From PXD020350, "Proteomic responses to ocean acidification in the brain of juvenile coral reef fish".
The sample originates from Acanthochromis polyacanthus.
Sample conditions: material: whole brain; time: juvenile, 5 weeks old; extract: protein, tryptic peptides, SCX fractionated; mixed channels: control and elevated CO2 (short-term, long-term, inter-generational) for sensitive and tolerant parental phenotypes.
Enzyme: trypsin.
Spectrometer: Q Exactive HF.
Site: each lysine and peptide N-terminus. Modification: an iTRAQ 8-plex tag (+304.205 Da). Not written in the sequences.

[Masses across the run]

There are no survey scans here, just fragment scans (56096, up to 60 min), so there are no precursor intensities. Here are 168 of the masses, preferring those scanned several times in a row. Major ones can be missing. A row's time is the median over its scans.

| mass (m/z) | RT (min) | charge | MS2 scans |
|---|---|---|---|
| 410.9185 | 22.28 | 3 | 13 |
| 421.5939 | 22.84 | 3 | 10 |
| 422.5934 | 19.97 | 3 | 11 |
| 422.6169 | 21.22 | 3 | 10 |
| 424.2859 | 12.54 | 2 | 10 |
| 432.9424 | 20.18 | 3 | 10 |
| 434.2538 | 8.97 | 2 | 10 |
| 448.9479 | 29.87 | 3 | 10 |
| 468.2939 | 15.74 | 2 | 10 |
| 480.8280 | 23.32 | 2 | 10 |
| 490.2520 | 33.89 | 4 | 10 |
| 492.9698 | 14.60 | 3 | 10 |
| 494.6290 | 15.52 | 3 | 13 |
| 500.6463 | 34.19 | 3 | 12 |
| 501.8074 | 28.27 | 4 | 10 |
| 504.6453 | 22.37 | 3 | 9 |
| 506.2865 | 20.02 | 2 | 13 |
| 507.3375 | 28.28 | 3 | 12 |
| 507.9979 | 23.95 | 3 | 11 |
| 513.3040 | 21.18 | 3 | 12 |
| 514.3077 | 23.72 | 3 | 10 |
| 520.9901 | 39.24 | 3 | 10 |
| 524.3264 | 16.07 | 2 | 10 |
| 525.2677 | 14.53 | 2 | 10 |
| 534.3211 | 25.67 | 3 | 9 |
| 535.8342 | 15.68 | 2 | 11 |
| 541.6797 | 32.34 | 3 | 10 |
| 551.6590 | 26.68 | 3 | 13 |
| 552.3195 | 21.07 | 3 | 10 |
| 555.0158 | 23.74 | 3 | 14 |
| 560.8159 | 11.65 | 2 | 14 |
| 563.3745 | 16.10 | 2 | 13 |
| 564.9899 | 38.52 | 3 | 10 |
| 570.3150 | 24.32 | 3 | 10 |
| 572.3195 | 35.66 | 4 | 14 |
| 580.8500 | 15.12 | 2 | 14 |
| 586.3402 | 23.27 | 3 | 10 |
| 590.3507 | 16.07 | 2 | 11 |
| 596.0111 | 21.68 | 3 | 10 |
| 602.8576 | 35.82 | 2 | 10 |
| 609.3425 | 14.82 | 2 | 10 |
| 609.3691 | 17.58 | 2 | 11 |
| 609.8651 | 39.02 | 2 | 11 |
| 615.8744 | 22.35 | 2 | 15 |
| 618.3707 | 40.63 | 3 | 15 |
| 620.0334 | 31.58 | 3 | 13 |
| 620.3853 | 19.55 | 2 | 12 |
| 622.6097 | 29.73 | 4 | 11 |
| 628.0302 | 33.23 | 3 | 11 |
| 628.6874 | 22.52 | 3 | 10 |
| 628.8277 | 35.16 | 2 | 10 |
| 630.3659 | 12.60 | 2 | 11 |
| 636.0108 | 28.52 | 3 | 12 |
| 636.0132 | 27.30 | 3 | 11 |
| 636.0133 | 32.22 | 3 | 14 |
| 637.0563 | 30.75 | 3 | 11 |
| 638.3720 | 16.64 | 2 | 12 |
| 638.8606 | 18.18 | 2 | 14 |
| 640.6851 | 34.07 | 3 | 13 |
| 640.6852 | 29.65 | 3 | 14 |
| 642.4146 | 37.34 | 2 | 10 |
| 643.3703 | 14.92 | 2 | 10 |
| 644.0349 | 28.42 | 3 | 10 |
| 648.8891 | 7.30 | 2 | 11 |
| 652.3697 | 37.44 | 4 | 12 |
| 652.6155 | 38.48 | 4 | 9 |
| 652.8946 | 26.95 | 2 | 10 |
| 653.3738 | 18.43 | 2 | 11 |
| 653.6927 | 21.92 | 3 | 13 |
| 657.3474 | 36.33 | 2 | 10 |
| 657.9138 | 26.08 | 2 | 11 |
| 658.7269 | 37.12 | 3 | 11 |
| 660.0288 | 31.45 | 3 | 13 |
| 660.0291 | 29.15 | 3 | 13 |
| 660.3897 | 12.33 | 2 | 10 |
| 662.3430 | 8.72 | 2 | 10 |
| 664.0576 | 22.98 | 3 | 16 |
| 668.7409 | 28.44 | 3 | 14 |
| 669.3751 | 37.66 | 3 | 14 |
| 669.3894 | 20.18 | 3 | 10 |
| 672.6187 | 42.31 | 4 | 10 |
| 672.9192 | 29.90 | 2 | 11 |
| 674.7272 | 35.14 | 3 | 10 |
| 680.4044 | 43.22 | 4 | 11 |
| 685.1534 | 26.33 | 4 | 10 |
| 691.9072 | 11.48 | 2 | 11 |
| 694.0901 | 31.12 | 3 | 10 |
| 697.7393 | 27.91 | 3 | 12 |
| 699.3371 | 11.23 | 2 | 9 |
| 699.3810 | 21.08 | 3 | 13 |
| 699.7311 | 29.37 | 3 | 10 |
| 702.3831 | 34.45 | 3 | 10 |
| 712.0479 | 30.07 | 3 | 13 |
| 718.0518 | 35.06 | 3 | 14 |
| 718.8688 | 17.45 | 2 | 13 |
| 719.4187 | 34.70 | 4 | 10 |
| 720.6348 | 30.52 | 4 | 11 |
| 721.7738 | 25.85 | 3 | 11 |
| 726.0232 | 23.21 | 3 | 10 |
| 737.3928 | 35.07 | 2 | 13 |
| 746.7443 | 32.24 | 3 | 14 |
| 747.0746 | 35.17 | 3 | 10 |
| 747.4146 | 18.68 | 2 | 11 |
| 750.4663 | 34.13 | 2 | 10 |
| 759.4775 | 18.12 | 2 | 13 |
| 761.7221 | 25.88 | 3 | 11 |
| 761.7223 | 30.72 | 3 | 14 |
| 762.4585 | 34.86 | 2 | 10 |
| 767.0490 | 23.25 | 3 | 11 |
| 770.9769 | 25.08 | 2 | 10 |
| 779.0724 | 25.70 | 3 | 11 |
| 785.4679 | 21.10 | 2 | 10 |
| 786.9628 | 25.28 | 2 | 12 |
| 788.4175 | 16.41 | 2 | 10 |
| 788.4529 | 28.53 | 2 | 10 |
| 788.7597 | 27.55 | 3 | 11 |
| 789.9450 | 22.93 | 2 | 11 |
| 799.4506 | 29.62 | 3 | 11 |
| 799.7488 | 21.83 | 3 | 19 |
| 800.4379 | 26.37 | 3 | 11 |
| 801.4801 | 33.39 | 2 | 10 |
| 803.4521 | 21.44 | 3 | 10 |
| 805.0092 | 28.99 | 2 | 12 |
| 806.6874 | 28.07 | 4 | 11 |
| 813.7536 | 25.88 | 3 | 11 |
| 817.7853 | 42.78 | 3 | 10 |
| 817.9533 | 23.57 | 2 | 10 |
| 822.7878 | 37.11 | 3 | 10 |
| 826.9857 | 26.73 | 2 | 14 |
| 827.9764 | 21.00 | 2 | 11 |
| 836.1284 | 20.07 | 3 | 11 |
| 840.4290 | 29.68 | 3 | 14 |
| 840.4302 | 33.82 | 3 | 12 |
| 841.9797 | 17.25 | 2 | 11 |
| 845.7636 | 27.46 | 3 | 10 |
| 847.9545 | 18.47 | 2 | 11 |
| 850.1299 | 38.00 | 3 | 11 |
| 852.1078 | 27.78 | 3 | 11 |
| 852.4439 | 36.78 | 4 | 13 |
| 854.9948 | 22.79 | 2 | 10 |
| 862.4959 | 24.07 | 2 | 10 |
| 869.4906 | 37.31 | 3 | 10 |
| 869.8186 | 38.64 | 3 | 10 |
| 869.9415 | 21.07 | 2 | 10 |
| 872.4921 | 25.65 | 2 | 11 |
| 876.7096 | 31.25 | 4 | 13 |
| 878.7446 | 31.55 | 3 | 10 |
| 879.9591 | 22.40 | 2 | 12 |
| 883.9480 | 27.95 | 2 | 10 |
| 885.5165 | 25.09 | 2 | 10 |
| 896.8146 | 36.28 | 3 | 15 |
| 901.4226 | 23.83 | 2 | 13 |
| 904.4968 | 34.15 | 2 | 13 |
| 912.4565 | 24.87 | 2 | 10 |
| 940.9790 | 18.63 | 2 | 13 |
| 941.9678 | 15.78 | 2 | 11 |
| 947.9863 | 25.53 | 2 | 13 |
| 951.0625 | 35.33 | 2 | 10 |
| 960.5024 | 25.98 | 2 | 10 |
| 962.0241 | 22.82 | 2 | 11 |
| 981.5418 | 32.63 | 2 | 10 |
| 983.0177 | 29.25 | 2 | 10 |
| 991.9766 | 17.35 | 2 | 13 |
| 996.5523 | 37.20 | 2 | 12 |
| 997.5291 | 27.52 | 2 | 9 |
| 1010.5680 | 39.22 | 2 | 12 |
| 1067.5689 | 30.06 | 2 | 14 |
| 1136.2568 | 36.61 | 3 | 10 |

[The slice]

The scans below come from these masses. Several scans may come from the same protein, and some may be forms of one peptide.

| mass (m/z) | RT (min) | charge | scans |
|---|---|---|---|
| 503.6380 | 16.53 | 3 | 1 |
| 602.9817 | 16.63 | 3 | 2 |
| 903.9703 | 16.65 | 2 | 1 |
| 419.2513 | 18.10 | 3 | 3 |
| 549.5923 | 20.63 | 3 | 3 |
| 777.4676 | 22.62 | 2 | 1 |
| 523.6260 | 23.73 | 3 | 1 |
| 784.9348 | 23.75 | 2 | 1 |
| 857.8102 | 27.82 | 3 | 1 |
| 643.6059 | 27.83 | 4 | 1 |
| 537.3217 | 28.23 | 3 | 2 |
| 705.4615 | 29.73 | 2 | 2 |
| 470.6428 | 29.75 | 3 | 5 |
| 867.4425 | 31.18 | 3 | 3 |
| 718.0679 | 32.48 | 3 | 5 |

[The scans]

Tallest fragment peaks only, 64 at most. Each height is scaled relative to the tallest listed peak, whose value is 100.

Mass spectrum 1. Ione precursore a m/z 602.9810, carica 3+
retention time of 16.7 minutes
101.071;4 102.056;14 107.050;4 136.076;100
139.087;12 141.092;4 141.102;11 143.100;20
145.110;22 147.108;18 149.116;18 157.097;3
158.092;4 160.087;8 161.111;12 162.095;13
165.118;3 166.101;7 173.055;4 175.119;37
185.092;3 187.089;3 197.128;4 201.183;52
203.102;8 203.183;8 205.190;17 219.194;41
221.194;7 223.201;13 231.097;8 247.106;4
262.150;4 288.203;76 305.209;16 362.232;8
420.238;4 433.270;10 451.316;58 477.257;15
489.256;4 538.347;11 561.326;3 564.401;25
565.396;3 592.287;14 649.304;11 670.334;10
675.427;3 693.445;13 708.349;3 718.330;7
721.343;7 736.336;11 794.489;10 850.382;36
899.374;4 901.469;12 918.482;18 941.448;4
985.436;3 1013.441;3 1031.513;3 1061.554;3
Identified fragments: 451.32 (y(1)); 564.40 (y(2)); 693.45 (y(3)); 794.49 (y(4)); 362.23 (b(1)); 477.26 (b(2)); 592.29 (b(3)); 649.30 (b(4)); 736.34 (b(5)); 850.38 (b(6)); 1013.44 (b(7)); 675.43 (y(3)-H2O); 718.33 (b(5)-H2O); 102.06 (E immonium); 136.08 (Y immonium); 305.21 (tag ion)
Match: GDDGSNYTEIK (99%)
Source protein: Myelin associated glycoprotein (A0A3Q1EX40)

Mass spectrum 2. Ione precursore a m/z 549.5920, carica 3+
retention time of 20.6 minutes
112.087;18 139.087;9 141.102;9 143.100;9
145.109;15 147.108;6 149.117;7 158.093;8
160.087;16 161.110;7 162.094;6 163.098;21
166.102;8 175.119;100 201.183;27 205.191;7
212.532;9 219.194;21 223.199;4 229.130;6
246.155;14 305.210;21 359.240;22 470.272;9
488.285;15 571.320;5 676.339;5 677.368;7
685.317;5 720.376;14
Identified fragments: no ion series assigned
Match: none found

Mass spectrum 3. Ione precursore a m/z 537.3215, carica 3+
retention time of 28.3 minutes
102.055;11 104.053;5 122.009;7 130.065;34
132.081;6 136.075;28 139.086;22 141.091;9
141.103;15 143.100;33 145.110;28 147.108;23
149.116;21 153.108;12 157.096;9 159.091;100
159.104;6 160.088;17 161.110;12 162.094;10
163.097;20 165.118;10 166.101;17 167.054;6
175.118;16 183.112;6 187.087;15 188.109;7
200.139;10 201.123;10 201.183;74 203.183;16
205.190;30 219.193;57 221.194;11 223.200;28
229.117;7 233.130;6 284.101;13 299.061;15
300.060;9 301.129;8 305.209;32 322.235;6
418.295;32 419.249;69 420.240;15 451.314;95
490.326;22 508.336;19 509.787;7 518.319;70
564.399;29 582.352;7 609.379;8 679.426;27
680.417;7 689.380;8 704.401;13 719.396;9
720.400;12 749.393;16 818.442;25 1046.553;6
Identified fragments: 451.31 (y(1)); 564.40 (y(2)); 679.43 (y(3)); 419.25 (b(1)); 518.32 (b(2)); 704.40 (b(3)); 818.44 (b(4)); 1046.55 (b(6)); 490.33 (a(2)); 159.09 (W immonium); 305.21 (tag ion)
Match: NVWNIDLK (99%)
Source protein: Glutathione S-transferase kappa (A0A3Q1FQL0)

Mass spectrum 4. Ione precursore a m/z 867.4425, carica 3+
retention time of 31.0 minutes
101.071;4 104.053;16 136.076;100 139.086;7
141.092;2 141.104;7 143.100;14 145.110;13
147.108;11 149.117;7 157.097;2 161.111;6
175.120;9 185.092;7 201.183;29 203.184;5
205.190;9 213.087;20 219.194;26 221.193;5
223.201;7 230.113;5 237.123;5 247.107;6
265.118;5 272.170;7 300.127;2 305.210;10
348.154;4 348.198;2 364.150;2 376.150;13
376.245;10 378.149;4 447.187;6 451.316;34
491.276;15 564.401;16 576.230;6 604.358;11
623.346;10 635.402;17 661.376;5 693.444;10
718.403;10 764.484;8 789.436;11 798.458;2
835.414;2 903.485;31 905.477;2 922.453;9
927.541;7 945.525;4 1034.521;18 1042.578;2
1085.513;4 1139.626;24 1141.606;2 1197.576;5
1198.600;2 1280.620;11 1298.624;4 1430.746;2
Identified fragments: 451.32 (y(1)); 564.40 (y(2)); 693.44 (y(3)); 764.48 (y(4)); 927.54 (y(5)); 1042.58 (y(6)); 1139.63 (y(7)); 376.25 (b(1)); 491.28 (b(2)); 604.36 (b(3)); 661.38 (b(4)); 718.40 (b(5)); 789.44 (b(6)); 903.49 (b(7)); 1034.52 (b(8)); 1197.58 (b(9)); 1298.62 (b(10)); 1280.62 (b(10)-H2O); 185.09 (internal PD-CO); 213.09 (internal PD); 237.12 (internal YT-CO); 247.11 (internal YT-H2O); 265.12 (internal YT); 300.13 (internal GGAN); 364.15 (internal YAE); 376.15 (internal YPD); 447.19 (internal PDYA); 576.23 (internal PDYAE); 104.05 (M immonium); 136.08 (Y immonium); 305.21 (tag ion)
Match: ADLGGANMYTYPDYAELK (99%)
Source protein: Myelin associated glycoprotein (A0A3Q1EX40)

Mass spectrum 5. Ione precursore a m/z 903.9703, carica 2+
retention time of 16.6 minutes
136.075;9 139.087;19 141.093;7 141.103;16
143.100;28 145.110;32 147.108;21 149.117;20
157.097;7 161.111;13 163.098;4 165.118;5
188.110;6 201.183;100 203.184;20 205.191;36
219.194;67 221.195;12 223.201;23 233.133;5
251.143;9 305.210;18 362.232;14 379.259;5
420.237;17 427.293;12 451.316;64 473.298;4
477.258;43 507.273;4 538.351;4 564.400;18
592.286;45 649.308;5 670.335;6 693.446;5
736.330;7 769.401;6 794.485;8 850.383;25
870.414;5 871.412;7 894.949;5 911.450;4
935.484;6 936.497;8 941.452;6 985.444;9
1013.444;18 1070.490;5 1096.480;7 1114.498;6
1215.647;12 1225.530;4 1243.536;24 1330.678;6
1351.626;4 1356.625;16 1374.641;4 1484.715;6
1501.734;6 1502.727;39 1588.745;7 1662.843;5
Same neutral mass as scan 1, in a different charge state and at about the same time. Recurring here: that scan's b(4), b(5), b(6), b(7), y(1), y(2), y(3) and y(4).
Identified fragments: 451.32 (y(1)); 564.40 (y(2)); 693.45 (y(3)); 794.49 (y(4)); 1215.65 (y(8)); 1330.68 (y(9)); 362.23 (b(1)); 477.26 (b(2)); 592.29 (b(3)); 649.31 (b(4)); 736.33 (b(5)); 850.38 (b(6)); 1013.44 (b(7)); 1114.50 (b(8)); 1243.54 (b(9)); 1356.63 (b(10)); 1096.48 (b(8)-H2O); 1225.53 (b(9)-H2O); 985.44 (a(7)); 136.08 (Y immonium); 305.21 (tag ion)
Match: GDDGSNYTEIK (99%)
Source protein: Myelin associated glycoprotein (A0A3Q1EX40)

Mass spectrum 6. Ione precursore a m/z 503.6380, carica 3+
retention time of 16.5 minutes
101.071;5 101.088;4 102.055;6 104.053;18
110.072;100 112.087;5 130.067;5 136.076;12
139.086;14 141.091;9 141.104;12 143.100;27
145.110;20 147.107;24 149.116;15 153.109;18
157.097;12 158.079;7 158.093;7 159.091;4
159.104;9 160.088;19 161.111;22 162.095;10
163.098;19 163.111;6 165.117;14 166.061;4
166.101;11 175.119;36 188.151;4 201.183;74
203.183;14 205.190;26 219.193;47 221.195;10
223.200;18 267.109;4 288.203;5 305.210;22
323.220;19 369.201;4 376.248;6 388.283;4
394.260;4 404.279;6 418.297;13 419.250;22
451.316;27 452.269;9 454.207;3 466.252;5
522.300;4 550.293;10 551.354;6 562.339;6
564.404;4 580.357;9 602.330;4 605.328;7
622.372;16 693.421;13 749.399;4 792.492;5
Identified fragments: 451.32 (y(1)); 580.36 (y(2)); 551.35 (b(2)); 693.42 (b(4)); 792.49 (b(5)); 562.34 (y(2)-H2O); 102.06 (E immonium); 110.07 (H immonium); 305.21 (tag ion)
Match: FVAAVHEK (70%)
Source protein: Glutathione S-transferase kappa (A0A3Q1FQL0), if the peptide is right

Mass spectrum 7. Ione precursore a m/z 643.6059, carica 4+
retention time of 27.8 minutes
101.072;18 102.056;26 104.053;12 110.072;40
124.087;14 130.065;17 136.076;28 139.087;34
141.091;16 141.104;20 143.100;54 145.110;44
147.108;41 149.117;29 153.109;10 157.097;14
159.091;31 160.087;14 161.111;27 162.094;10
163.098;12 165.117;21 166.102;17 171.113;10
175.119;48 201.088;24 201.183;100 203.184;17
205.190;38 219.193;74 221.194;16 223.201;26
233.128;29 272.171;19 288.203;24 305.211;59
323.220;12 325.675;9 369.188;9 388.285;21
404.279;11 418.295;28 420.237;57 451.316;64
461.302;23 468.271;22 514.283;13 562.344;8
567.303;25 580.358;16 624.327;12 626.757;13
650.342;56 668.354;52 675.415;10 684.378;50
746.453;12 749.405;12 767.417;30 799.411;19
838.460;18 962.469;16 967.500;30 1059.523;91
Identified fragments: 175.12 (y(1)); 272.17 (y(2)); 684.38 (y(6)); 799.41 (y(7)); 962.47 (y(8)); 1059.52 (y(9)); 420.24 (b(1)); 567.30 (b(2)); 668.35 (b(3)); 767.42 (b(4)); 838.46 (b(5)); 967.50 (b(6)); 369.19 (y(3)-NH3); 650.34 (b(3)-H2O); 749.41 (b(4)-H2O); 101.07 (Q immonium); 102.06 (E immonium); 136.08 (Y immonium); 305.21 (tag ion)
Match: DFTVAELKPYDGLQNPR (99%)
Source protein: Membrane-associated progesterone receptor component 1 (A0A3Q1EC26)

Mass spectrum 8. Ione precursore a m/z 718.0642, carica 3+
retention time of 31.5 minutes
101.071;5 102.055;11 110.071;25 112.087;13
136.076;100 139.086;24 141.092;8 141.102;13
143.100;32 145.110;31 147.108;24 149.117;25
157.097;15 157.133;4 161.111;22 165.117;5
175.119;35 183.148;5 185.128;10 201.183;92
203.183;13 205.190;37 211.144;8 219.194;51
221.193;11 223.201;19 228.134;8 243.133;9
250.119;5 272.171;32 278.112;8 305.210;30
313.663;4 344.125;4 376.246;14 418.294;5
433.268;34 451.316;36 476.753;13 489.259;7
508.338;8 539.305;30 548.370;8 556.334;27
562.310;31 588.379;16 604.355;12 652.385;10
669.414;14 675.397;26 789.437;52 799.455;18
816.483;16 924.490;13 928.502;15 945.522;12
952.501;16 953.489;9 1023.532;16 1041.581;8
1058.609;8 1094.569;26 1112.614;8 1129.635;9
Identified fragments: 175.12 (y(1)); 272.17 (y(2)); 556.33 (y(5)); 669.41 (y(6)); 816.48 (y(7)); 945.52 (y(8)); 1058.61 (y(9)); 1129.64 (y(10)); 433.27 (b(1)); 562.31 (b(2)); 675.40 (b(3)); 789.44 (b(4)); 952.50 (b(5)); 1023.53 (b(6)); 1094.57 (b(7)); 539.31 (y(5)-NH3); 652.39 (y(6)-NH3); 799.46 (y(7)-NH3); 928.50 (y(8)-NH3); 1041.58 (y(9)-NH3); 1112.61 (y(10)-NH3); 157.13 (internal AL-CO); 185.13 (internal AL); 228.13 (internal LN); 243.13 (internal EL); 250.12 (internal NY-CO); 278.11 (internal NY); 101.07 (Q immonium); 102.06 (E immonium); 112.09 (R-NH3 immonium); 136.08 (Y immonium); 305.21 (tag ion)
Match: QELNYAALEFIGARPR (99%)
Source protein: Myelin associated glycoprotein (A0A3Q1EX40)

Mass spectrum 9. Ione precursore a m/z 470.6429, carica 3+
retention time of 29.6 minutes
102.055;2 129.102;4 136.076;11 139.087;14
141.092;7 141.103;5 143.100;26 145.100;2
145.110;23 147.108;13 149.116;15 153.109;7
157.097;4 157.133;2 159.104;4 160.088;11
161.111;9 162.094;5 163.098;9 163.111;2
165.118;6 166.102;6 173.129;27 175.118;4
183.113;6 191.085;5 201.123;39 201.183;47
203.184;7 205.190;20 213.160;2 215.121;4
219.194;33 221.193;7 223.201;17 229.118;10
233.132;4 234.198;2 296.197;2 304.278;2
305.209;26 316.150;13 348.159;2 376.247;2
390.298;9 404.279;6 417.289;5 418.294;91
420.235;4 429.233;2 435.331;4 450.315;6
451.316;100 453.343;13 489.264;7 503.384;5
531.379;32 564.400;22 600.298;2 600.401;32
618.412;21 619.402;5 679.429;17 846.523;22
Identified fragments: 451.32 (y(1)); 564.40 (y(2)); 679.43 (y(3)); 418.29 (b(1)); 531.38 (b(2)); 618.41 (b(3)); 846.52 (b(5)); 600.40 (b(3)-H2O); 390.30 (a(1)); 503.38 (a(2)); 173.13 (internal IS-CO); 183.11 (internal IS-H2O); 201.12 (internal IS); 229.12 (internal LD); 316.15 (internal SLD); 429.23 (internal ISLD); 305.21 (tag ion)
Match: LISLDIK (95%)
Source protein: Myelin associated glycoprotein (A0A3Q1EX40)

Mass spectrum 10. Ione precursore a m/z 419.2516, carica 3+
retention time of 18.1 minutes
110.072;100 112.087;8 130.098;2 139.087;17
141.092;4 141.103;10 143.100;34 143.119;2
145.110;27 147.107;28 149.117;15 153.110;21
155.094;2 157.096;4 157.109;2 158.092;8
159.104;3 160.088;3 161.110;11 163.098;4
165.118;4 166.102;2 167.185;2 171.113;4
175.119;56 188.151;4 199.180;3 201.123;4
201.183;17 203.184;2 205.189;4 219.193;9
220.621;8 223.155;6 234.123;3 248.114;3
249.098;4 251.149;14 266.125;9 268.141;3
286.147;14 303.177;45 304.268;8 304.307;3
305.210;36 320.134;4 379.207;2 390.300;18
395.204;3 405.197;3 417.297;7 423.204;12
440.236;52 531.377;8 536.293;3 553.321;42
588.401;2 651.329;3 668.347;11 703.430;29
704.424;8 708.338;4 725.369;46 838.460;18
Identified fragments: 175.12 (y(1)); 303.18 (y(2)); 440.24 (y(3)); 220.62 (y(3)++); 553.32 (y(4)); 668.35 (y(5)); 725.37 (y(6)); 838.46 (y(7)); 531.38 (b(2)); 588.40 (b(3)); 703.43 (b(4)); 157.11 (y(1)-H2O); 158.09 (y(1)-NH3); 286.15 (y(2)-NH3); 536.29 (y(4)-NH3); 708.34 (y(6)-NH3); 390.30 (a(1)); 143.12 (internal LG-CO); 171.11 (internal LG); 223.16 (internal LH-CO); 251.15 (internal LH); 266.13 (internal HQ); 379.21 (internal LHQ); 110.07 (H immonium); 112.09 (R-NH3 immonium); 305.21 (tag ion)
Match: LLGDLHQR (99%)
Source protein: Myelin associated glycoprotein (A0A3Q1EX40)

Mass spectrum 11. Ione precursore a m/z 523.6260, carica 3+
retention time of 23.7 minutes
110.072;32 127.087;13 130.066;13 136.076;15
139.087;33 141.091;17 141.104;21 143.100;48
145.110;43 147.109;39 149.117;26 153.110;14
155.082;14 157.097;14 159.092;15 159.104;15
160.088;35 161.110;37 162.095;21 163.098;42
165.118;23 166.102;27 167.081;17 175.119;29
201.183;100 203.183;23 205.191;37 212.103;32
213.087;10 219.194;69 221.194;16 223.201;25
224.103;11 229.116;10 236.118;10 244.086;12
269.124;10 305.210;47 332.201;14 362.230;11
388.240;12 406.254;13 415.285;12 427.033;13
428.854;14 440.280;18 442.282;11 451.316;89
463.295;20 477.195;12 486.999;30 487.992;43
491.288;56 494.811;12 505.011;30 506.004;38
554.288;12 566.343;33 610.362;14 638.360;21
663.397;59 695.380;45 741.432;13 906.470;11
Identified fragments: 451.32 (y(1)); 566.34 (y(2)); 663.40 (y(3)); 332.20 (y(3)++); 491.29 (b(1)); 638.36 (b(2)); 695.38 (b(3)); 906.47 (b(5)); 463.30 (a(1)); 610.36 (a(2)); 269.12 (internal GPN); 159.09 (W immonium); 305.21 (tag ion)
Match: WFGPNPDK (99%)
Source protein: Glutathione S-transferase kappa (A0A3Q1FQL0)

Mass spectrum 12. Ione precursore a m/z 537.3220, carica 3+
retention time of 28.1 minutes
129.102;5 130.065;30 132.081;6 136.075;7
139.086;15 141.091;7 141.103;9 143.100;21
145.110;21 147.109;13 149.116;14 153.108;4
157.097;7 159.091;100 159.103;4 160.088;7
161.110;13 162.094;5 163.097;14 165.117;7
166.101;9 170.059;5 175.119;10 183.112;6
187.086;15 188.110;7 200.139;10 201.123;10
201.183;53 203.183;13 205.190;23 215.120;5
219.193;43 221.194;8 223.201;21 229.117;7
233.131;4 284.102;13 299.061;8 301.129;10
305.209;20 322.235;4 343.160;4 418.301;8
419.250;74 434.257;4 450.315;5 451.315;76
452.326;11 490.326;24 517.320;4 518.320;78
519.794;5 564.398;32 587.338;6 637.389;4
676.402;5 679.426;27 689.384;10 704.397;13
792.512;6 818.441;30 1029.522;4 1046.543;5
Same precursor as scan 3 and at about the same time. Recurring here: scan 3's b(1), b(2), b(3), b(4), b(6), y(1), y(2) and y(3).
Identified fragments: 451.32 (y(1)); 564.40 (y(2)); 679.43 (y(3)); 792.51 (y(4)); 419.25 (b(1)); 518.32 (b(2)); 704.40 (b(3)); 818.44 (b(4)); 1046.54 (b(6)); 587.34 (y(7)-H2O++); 1029.52 (b(6)-NH3); 490.33 (a(2)); 676.40 (a(3)); 201.12 (internal ID-CO); 229.12 (internal ID); 301.13 (internal WN); 343.16 (internal NID); 159.09 (W immonium); 305.21 (tag ion)
Match: NVWNIDLK (99%)
Source protein: Glutathione S-transferase kappa (A0A3Q1FQL0)

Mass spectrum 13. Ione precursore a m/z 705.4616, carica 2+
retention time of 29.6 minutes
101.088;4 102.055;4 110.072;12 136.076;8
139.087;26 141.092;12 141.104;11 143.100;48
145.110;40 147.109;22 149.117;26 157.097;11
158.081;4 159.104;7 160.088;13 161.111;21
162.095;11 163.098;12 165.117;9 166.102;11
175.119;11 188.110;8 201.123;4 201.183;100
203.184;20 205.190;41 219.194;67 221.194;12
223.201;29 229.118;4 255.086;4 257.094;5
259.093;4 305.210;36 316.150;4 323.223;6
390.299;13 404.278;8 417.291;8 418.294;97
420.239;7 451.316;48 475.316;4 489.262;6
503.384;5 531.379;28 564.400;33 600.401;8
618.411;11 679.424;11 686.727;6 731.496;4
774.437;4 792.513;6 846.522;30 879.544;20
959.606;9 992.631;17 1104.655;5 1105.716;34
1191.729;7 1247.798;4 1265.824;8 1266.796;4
The same neutral mass as scan 9, in a different charge state and at about the same time. The peaks in common include that scan's b(1), b(2), b(3), b(5), y(1), y(2) and y(3).
Identified fragments: 451.32 (y(1)); 564.40 (y(2)); 679.42 (y(3)); 792.51 (y(4)); 879.54 (y(5)); 992.63 (y(6)); 418.29 (b(1)); 531.38 (b(2)); 618.41 (b(3)); 731.50 (b(4)); 846.52 (b(5)); 959.61 (b(6)); 600.40 (b(3)-H2O); 390.30 (a(1)); 503.38 (a(2)); 316.15 (internal SLD); 305.21 (tag ion)
Match: LISLDIK (95%)
Source protein: Myelin associated glycoprotein (A0A3Q1EX40)

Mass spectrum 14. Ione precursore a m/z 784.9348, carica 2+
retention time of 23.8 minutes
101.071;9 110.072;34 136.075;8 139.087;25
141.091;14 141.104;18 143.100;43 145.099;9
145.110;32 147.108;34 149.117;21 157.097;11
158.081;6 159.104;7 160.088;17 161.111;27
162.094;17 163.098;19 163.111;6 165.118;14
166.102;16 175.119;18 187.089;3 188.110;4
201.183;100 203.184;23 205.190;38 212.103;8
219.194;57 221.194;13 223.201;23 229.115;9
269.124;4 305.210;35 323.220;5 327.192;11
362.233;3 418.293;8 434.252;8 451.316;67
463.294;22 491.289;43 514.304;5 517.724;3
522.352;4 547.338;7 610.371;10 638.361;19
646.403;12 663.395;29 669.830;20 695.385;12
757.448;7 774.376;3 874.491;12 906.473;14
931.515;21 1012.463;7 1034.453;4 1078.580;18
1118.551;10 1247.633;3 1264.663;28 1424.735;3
Same neutral mass as scan 11, in a different charge state and at about the same time. Shared peaks include that scan's b(1), b(2), b(3), b(5), y(1) and y(3).
Identified fragments: 451.32 (y(1)); 663.40 (y(3)); 874.49 (y(5)); 931.52 (y(6)); 1078.58 (y(7)); 491.29 (b(1)); 638.36 (b(2)); 695.39 (b(3)); 906.47 (b(5)); 1118.55 (b(7)); 463.29 (a(1)); 610.37 (a(2)); 269.12 (internal GPN); 305.21 (tag ion)
Match: WFGPNPDK (99%)
Source protein: Glutathione S-transferase kappa (A0A3Q1FQL0)

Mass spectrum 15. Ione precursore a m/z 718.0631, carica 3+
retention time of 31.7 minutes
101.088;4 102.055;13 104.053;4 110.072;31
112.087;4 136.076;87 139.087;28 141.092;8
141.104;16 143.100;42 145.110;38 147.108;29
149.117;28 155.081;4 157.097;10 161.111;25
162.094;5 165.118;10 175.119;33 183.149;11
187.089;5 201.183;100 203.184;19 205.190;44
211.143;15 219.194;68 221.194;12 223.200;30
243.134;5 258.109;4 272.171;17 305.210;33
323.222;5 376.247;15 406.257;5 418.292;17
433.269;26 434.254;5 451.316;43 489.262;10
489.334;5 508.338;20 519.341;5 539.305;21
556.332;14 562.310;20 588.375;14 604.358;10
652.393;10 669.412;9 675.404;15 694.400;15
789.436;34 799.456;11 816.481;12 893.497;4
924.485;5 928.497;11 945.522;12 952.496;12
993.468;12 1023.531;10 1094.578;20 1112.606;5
The same precursor as scan 8 and at about the same time. Recurring here: that scan's b(6), b(7), y(1), y(2), y(5), y(6), y(7) and y(8).
Identified fragments: 175.12 (y(1)); 272.17 (y(2)); 556.33 (y(5)); 669.41 (y(6)); 816.48 (y(7)); 945.52 (y(8)); 433.27 (b(1)); 562.31 (b(2)); 675.40 (b(3)); 789.44 (b(4)); 952.50 (b(5)); 1023.53 (b(6)); 1094.58 (b(7)); 539.31 (y(5)-NH3); 652.39 (y(6)-NH3); 799.46 (y(7)-NH3); 928.50 (y(8)-NH3); 1112.61 (y(10)-NH3); 102.06 (E immonium); 112.09 (R-NH3 immonium); 136.08 (Y immonium); 305.21 (tag ion)
Match: QELNYAALEFIGARPR (99%)
Source protein: Myelin associated glycoprotein (A0A3Q1EX40)

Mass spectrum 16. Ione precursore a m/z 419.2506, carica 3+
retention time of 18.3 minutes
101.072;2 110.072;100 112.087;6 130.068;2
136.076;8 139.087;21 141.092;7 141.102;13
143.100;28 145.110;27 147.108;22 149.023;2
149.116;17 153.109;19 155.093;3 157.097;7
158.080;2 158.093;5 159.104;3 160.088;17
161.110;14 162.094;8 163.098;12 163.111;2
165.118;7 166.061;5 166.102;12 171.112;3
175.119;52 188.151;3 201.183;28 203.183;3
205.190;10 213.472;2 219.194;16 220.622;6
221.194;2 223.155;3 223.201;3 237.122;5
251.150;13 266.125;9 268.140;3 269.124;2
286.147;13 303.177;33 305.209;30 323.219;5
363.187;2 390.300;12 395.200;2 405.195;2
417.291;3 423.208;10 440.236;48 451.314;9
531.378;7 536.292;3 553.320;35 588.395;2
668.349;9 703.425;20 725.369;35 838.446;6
Same precursor as scan 10 and at about the same time. Recurring here: scan 10's y(1), y(2), y(3), y(3)++, y(4), y(5), y(6) and y(7).
Identified fragments: 175.12 (y(1)); 303.18 (y(2)); 440.24 (y(3)); 220.62 (y(3)++); 553.32 (y(4)); 668.35 (y(5)); 725.37 (y(6)); 363.19 (y(6)++); 838.45 (y(7)); 531.38 (b(2)); 588.40 (b(3)); 703.43 (b(4)); 158.09 (y(1)-NH3); 286.15 (y(2)-NH3); 423.21 (y(3)-NH3); 536.29 (y(4)-NH3); 390.30 (a(1)); 171.11 (internal LG); 223.16 (internal LH-CO); 251.15 (internal LH); 266.13 (internal HQ); 101.07 (Q immonium); 110.07 (H immonium); 112.09 (R-NH3 immonium)
Match: LLGDLHQR (99%)
Source protein: Myelin associated glycoprotein (A0A3Q1EX40)

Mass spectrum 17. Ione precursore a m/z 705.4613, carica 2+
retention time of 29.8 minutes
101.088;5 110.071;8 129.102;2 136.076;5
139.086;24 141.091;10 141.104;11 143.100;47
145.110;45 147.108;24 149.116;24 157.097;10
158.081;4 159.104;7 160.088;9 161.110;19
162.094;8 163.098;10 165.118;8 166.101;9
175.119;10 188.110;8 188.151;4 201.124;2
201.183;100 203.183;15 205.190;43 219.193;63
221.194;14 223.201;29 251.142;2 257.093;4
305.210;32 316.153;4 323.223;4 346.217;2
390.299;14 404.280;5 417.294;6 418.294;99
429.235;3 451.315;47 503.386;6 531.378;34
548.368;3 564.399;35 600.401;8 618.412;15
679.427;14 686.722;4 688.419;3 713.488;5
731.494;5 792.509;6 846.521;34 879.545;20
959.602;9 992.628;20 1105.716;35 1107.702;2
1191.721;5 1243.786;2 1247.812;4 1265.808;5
Same precursor as scan 13 and at about the same time. Recurring here: scan 13's b(5), b(6), y(1), y(2), y(3), y(4), y(5) and y(6).
Identified fragments: 451.32 (y(1)); 564.40 (y(2)); 679.43 (y(3)); 792.51 (y(4)); 879.55 (y(5)); 992.63 (y(6)); 418.29 (b(1)); 531.38 (b(2)); 618.41 (b(3)); 731.49 (b(4)); 846.52 (b(5)); 959.60 (b(6)); 600.40 (b(3)-H2O); 713.49 (b(4)-H2O); 390.30 (a(1)); 503.39 (a(2)); 429.24 (internal ISLD); 305.21 (tag ion)
Match: LISLDIK (95%)
Source protein: Myelin associated glycoprotein (A0A3Q1EX40)

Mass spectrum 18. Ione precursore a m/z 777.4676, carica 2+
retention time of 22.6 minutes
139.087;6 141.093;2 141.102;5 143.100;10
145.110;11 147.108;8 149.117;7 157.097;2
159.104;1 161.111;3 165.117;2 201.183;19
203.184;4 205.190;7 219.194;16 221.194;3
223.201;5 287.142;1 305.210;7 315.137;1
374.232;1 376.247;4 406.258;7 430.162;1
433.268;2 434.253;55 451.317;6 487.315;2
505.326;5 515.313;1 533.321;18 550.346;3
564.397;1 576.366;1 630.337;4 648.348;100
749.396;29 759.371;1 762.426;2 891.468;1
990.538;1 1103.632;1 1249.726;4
Identified fragments: 451.32 (y(1)); 564.40 (y(2)); 376.25 (b(1)); 433.27 (b(2)); 762.43 (b(5)); 990.54 (b(7)); 1103.63 (b(8)); 305.21 (tag ion)
Match: AGLTDVEIK (80%); EVTQEVIK (15%)
Source protein: Glutathione S-transferase kappa (A0A3Q1FQL0), if the peptide is right

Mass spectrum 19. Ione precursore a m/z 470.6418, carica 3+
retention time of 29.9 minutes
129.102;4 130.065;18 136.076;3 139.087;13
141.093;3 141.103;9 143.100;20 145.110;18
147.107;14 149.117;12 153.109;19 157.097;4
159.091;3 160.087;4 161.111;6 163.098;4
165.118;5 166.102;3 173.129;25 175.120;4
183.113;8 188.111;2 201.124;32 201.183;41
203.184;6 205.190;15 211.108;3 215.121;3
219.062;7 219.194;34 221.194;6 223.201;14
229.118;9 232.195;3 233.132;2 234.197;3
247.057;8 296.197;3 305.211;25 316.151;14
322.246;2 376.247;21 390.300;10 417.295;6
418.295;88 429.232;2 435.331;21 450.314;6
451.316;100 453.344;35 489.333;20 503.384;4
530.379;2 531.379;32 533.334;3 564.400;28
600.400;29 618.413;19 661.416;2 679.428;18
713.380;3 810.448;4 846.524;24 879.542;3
The same precursor as scan 9 and at about the same time. Recurring here: that scan's b(1), b(2), b(3), b(5), y(1), y(2) and y(3).
Identified fragments: 451.32 (y(1)); 564.40 (y(2)); 679.43 (y(3)); 879.54 (y(5)); 418.30 (b(1)); 531.38 (b(2)); 618.41 (b(3)); 846.52 (b(5)); 661.42 (y(3)-H2O); 600.40 (b(3)-H2O); 390.30 (a(1)); 503.38 (a(2)); 316.15 (internal SLD); 429.23 (internal ISLD); 305.21 (tag ion)
Match: LISLDIK (95%)
Source protein: Myelin associated glycoprotein (A0A3Q1EX40)

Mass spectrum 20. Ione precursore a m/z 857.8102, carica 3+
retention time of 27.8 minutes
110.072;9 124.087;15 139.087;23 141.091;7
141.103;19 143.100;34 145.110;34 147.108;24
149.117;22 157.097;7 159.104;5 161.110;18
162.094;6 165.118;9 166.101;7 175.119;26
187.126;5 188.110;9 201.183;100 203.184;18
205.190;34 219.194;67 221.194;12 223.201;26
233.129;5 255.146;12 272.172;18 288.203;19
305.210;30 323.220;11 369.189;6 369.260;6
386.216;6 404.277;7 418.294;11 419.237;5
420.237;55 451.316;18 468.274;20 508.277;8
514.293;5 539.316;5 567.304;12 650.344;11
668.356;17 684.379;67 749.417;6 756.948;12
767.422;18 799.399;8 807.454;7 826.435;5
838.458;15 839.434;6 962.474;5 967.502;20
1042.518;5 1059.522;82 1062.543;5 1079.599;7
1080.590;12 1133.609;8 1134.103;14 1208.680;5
Same neutral mass as scan 7, at another charge and at about the same time. Recurring here: scan 7's b(5), b(6), y(1), y(2), y(6), y(7), y(8) and y(9).
Identified fragments: 175.12 (y(1)); 272.17 (y(2)); 386.22 (y(3)); 684.38 (y(6)); 799.40 (y(7)); 962.47 (y(8)); 1059.52 (y(9)); 420.24 (b(1)); 567.30 (b(2)); 668.36 (b(3)); 767.42 (b(4)); 838.46 (b(5)); 967.50 (b(6)); 1080.59 (b(7)); 756.95 (b(8)++); 255.15 (y(2)-NH3); 369.19 (y(3)-NH3); 650.34 (b(3)-H2O); 749.42 (b(4)-H2O); 539.32 (a(2)); 305.21 (tag ion)
Match: DFTVAELKPYDGLQNPR (90%)
Source protein: Membrane-associated progesterone receptor component 1 (A0A3Q1EC26)

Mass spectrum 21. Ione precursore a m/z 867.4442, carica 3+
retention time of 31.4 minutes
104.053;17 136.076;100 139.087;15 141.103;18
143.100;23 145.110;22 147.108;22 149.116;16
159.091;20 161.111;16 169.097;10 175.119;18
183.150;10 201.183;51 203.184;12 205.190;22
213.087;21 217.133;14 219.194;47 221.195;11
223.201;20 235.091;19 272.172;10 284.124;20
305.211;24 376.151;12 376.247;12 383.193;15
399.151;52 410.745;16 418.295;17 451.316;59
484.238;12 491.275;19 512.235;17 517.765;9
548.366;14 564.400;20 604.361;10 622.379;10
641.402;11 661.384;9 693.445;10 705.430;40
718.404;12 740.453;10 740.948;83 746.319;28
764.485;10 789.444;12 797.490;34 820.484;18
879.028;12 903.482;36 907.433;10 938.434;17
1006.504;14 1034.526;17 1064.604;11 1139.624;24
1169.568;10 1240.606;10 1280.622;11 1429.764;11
The same precursor as scan 4 and at about the same time. Shared peaks include that scan's b(6), b(7), b(8), y(1), y(2), y(3), y(4) and y(7).
Identified fragments: 451.32 (y(1)); 564.40 (y(2)); 693.45 (y(3)); 764.49 (y(4)); 1139.62 (y(7)); 376.25 (b(1)); 491.28 (b(2)); 604.36 (b(3)); 661.38 (b(4)); 718.40 (b(5)); 789.44 (b(6)); 903.48 (b(7)); 1034.53 (b(8)); 1280.62 (b(10)-H2O); 376.15 (internal YPD); 104.05 (M immonium); 136.08 (Y immonium); 305.21 (tag ion)
Match: ADLGGANMYTYPDYAELK (99%)
Source protein: Myelin associated glycoprotein (A0A3Q1EX40)

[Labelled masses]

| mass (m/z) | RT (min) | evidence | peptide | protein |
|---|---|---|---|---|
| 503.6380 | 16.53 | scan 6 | FVAAVHEK (uncertain) | Glutathione S-transferase kappa (A0A3Q1FQL0), if the peptide is right |
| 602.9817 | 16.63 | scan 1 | GDDGSNYTEIK | Myelin associated glycoprotein (A0A3Q1EX40) |
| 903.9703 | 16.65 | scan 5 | GDDGSNYTEIK | Myelin associated glycoprotein (A0A3Q1EX40) |
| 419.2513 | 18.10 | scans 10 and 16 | LLGDLHQR | Myelin associated glycoprotein (A0A3Q1EX40) |
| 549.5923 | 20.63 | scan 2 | unknown | - |
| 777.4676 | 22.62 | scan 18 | AGLTDVEIK (uncertain) | Glutathione S-transferase kappa (A0A3Q1FQL0), if the peptide is right |
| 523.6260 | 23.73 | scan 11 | WFGPNPDK | Glutathione S-transferase kappa (A0A3Q1FQL0) |
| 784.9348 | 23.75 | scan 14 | WFGPNPDK | Glutathione S-transferase kappa (A0A3Q1FQL0) |
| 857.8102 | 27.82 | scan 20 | DFTVAELKPYDGLQNPR | Membrane-associated progesterone receptor component 1 (A0A3Q1EC26) |
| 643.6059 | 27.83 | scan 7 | DFTVAELKPYDGLQNPR | Membrane-associated progesterone receptor component 1 (A0A3Q1EC26) |
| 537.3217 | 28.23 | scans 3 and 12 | NVWNIDLK | Glutathione S-transferase kappa (A0A3Q1FQL0) |
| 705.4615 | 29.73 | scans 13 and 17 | LISLDIK | Myelin associated glycoprotein (A0A3Q1EX40) |
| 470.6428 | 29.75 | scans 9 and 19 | LISLDIK | Myelin associated glycoprotein (A0A3Q1EX40) |
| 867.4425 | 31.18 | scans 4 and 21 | ADLGGANMYTYPDYAELK | Myelin associated glycoprotein (A0A3Q1EX40) |
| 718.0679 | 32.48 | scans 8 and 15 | QELNYAALEFIGARPR | Myelin associated glycoprotein (A0A3Q1EX40) |

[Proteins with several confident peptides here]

- Scans 1, 4, 5, 8, 9, 10, 13, 15, 16, 17, 19 and 21: 5 peptides of Myelin associated glycoprotein (A0A3Q1EX40). These scans cover residues 91-98, 119-136, 231-237, 615-630 and 637-647 of its 649 residues.
- Scans 3, 11, 12 and 14: 2 peptides of Glutathione S-transferase kappa (A0A3Q1FQL0). These scans cover residues 30-37 and 214-221 of its 224 residues. Scans 6 and 18 may belong here too.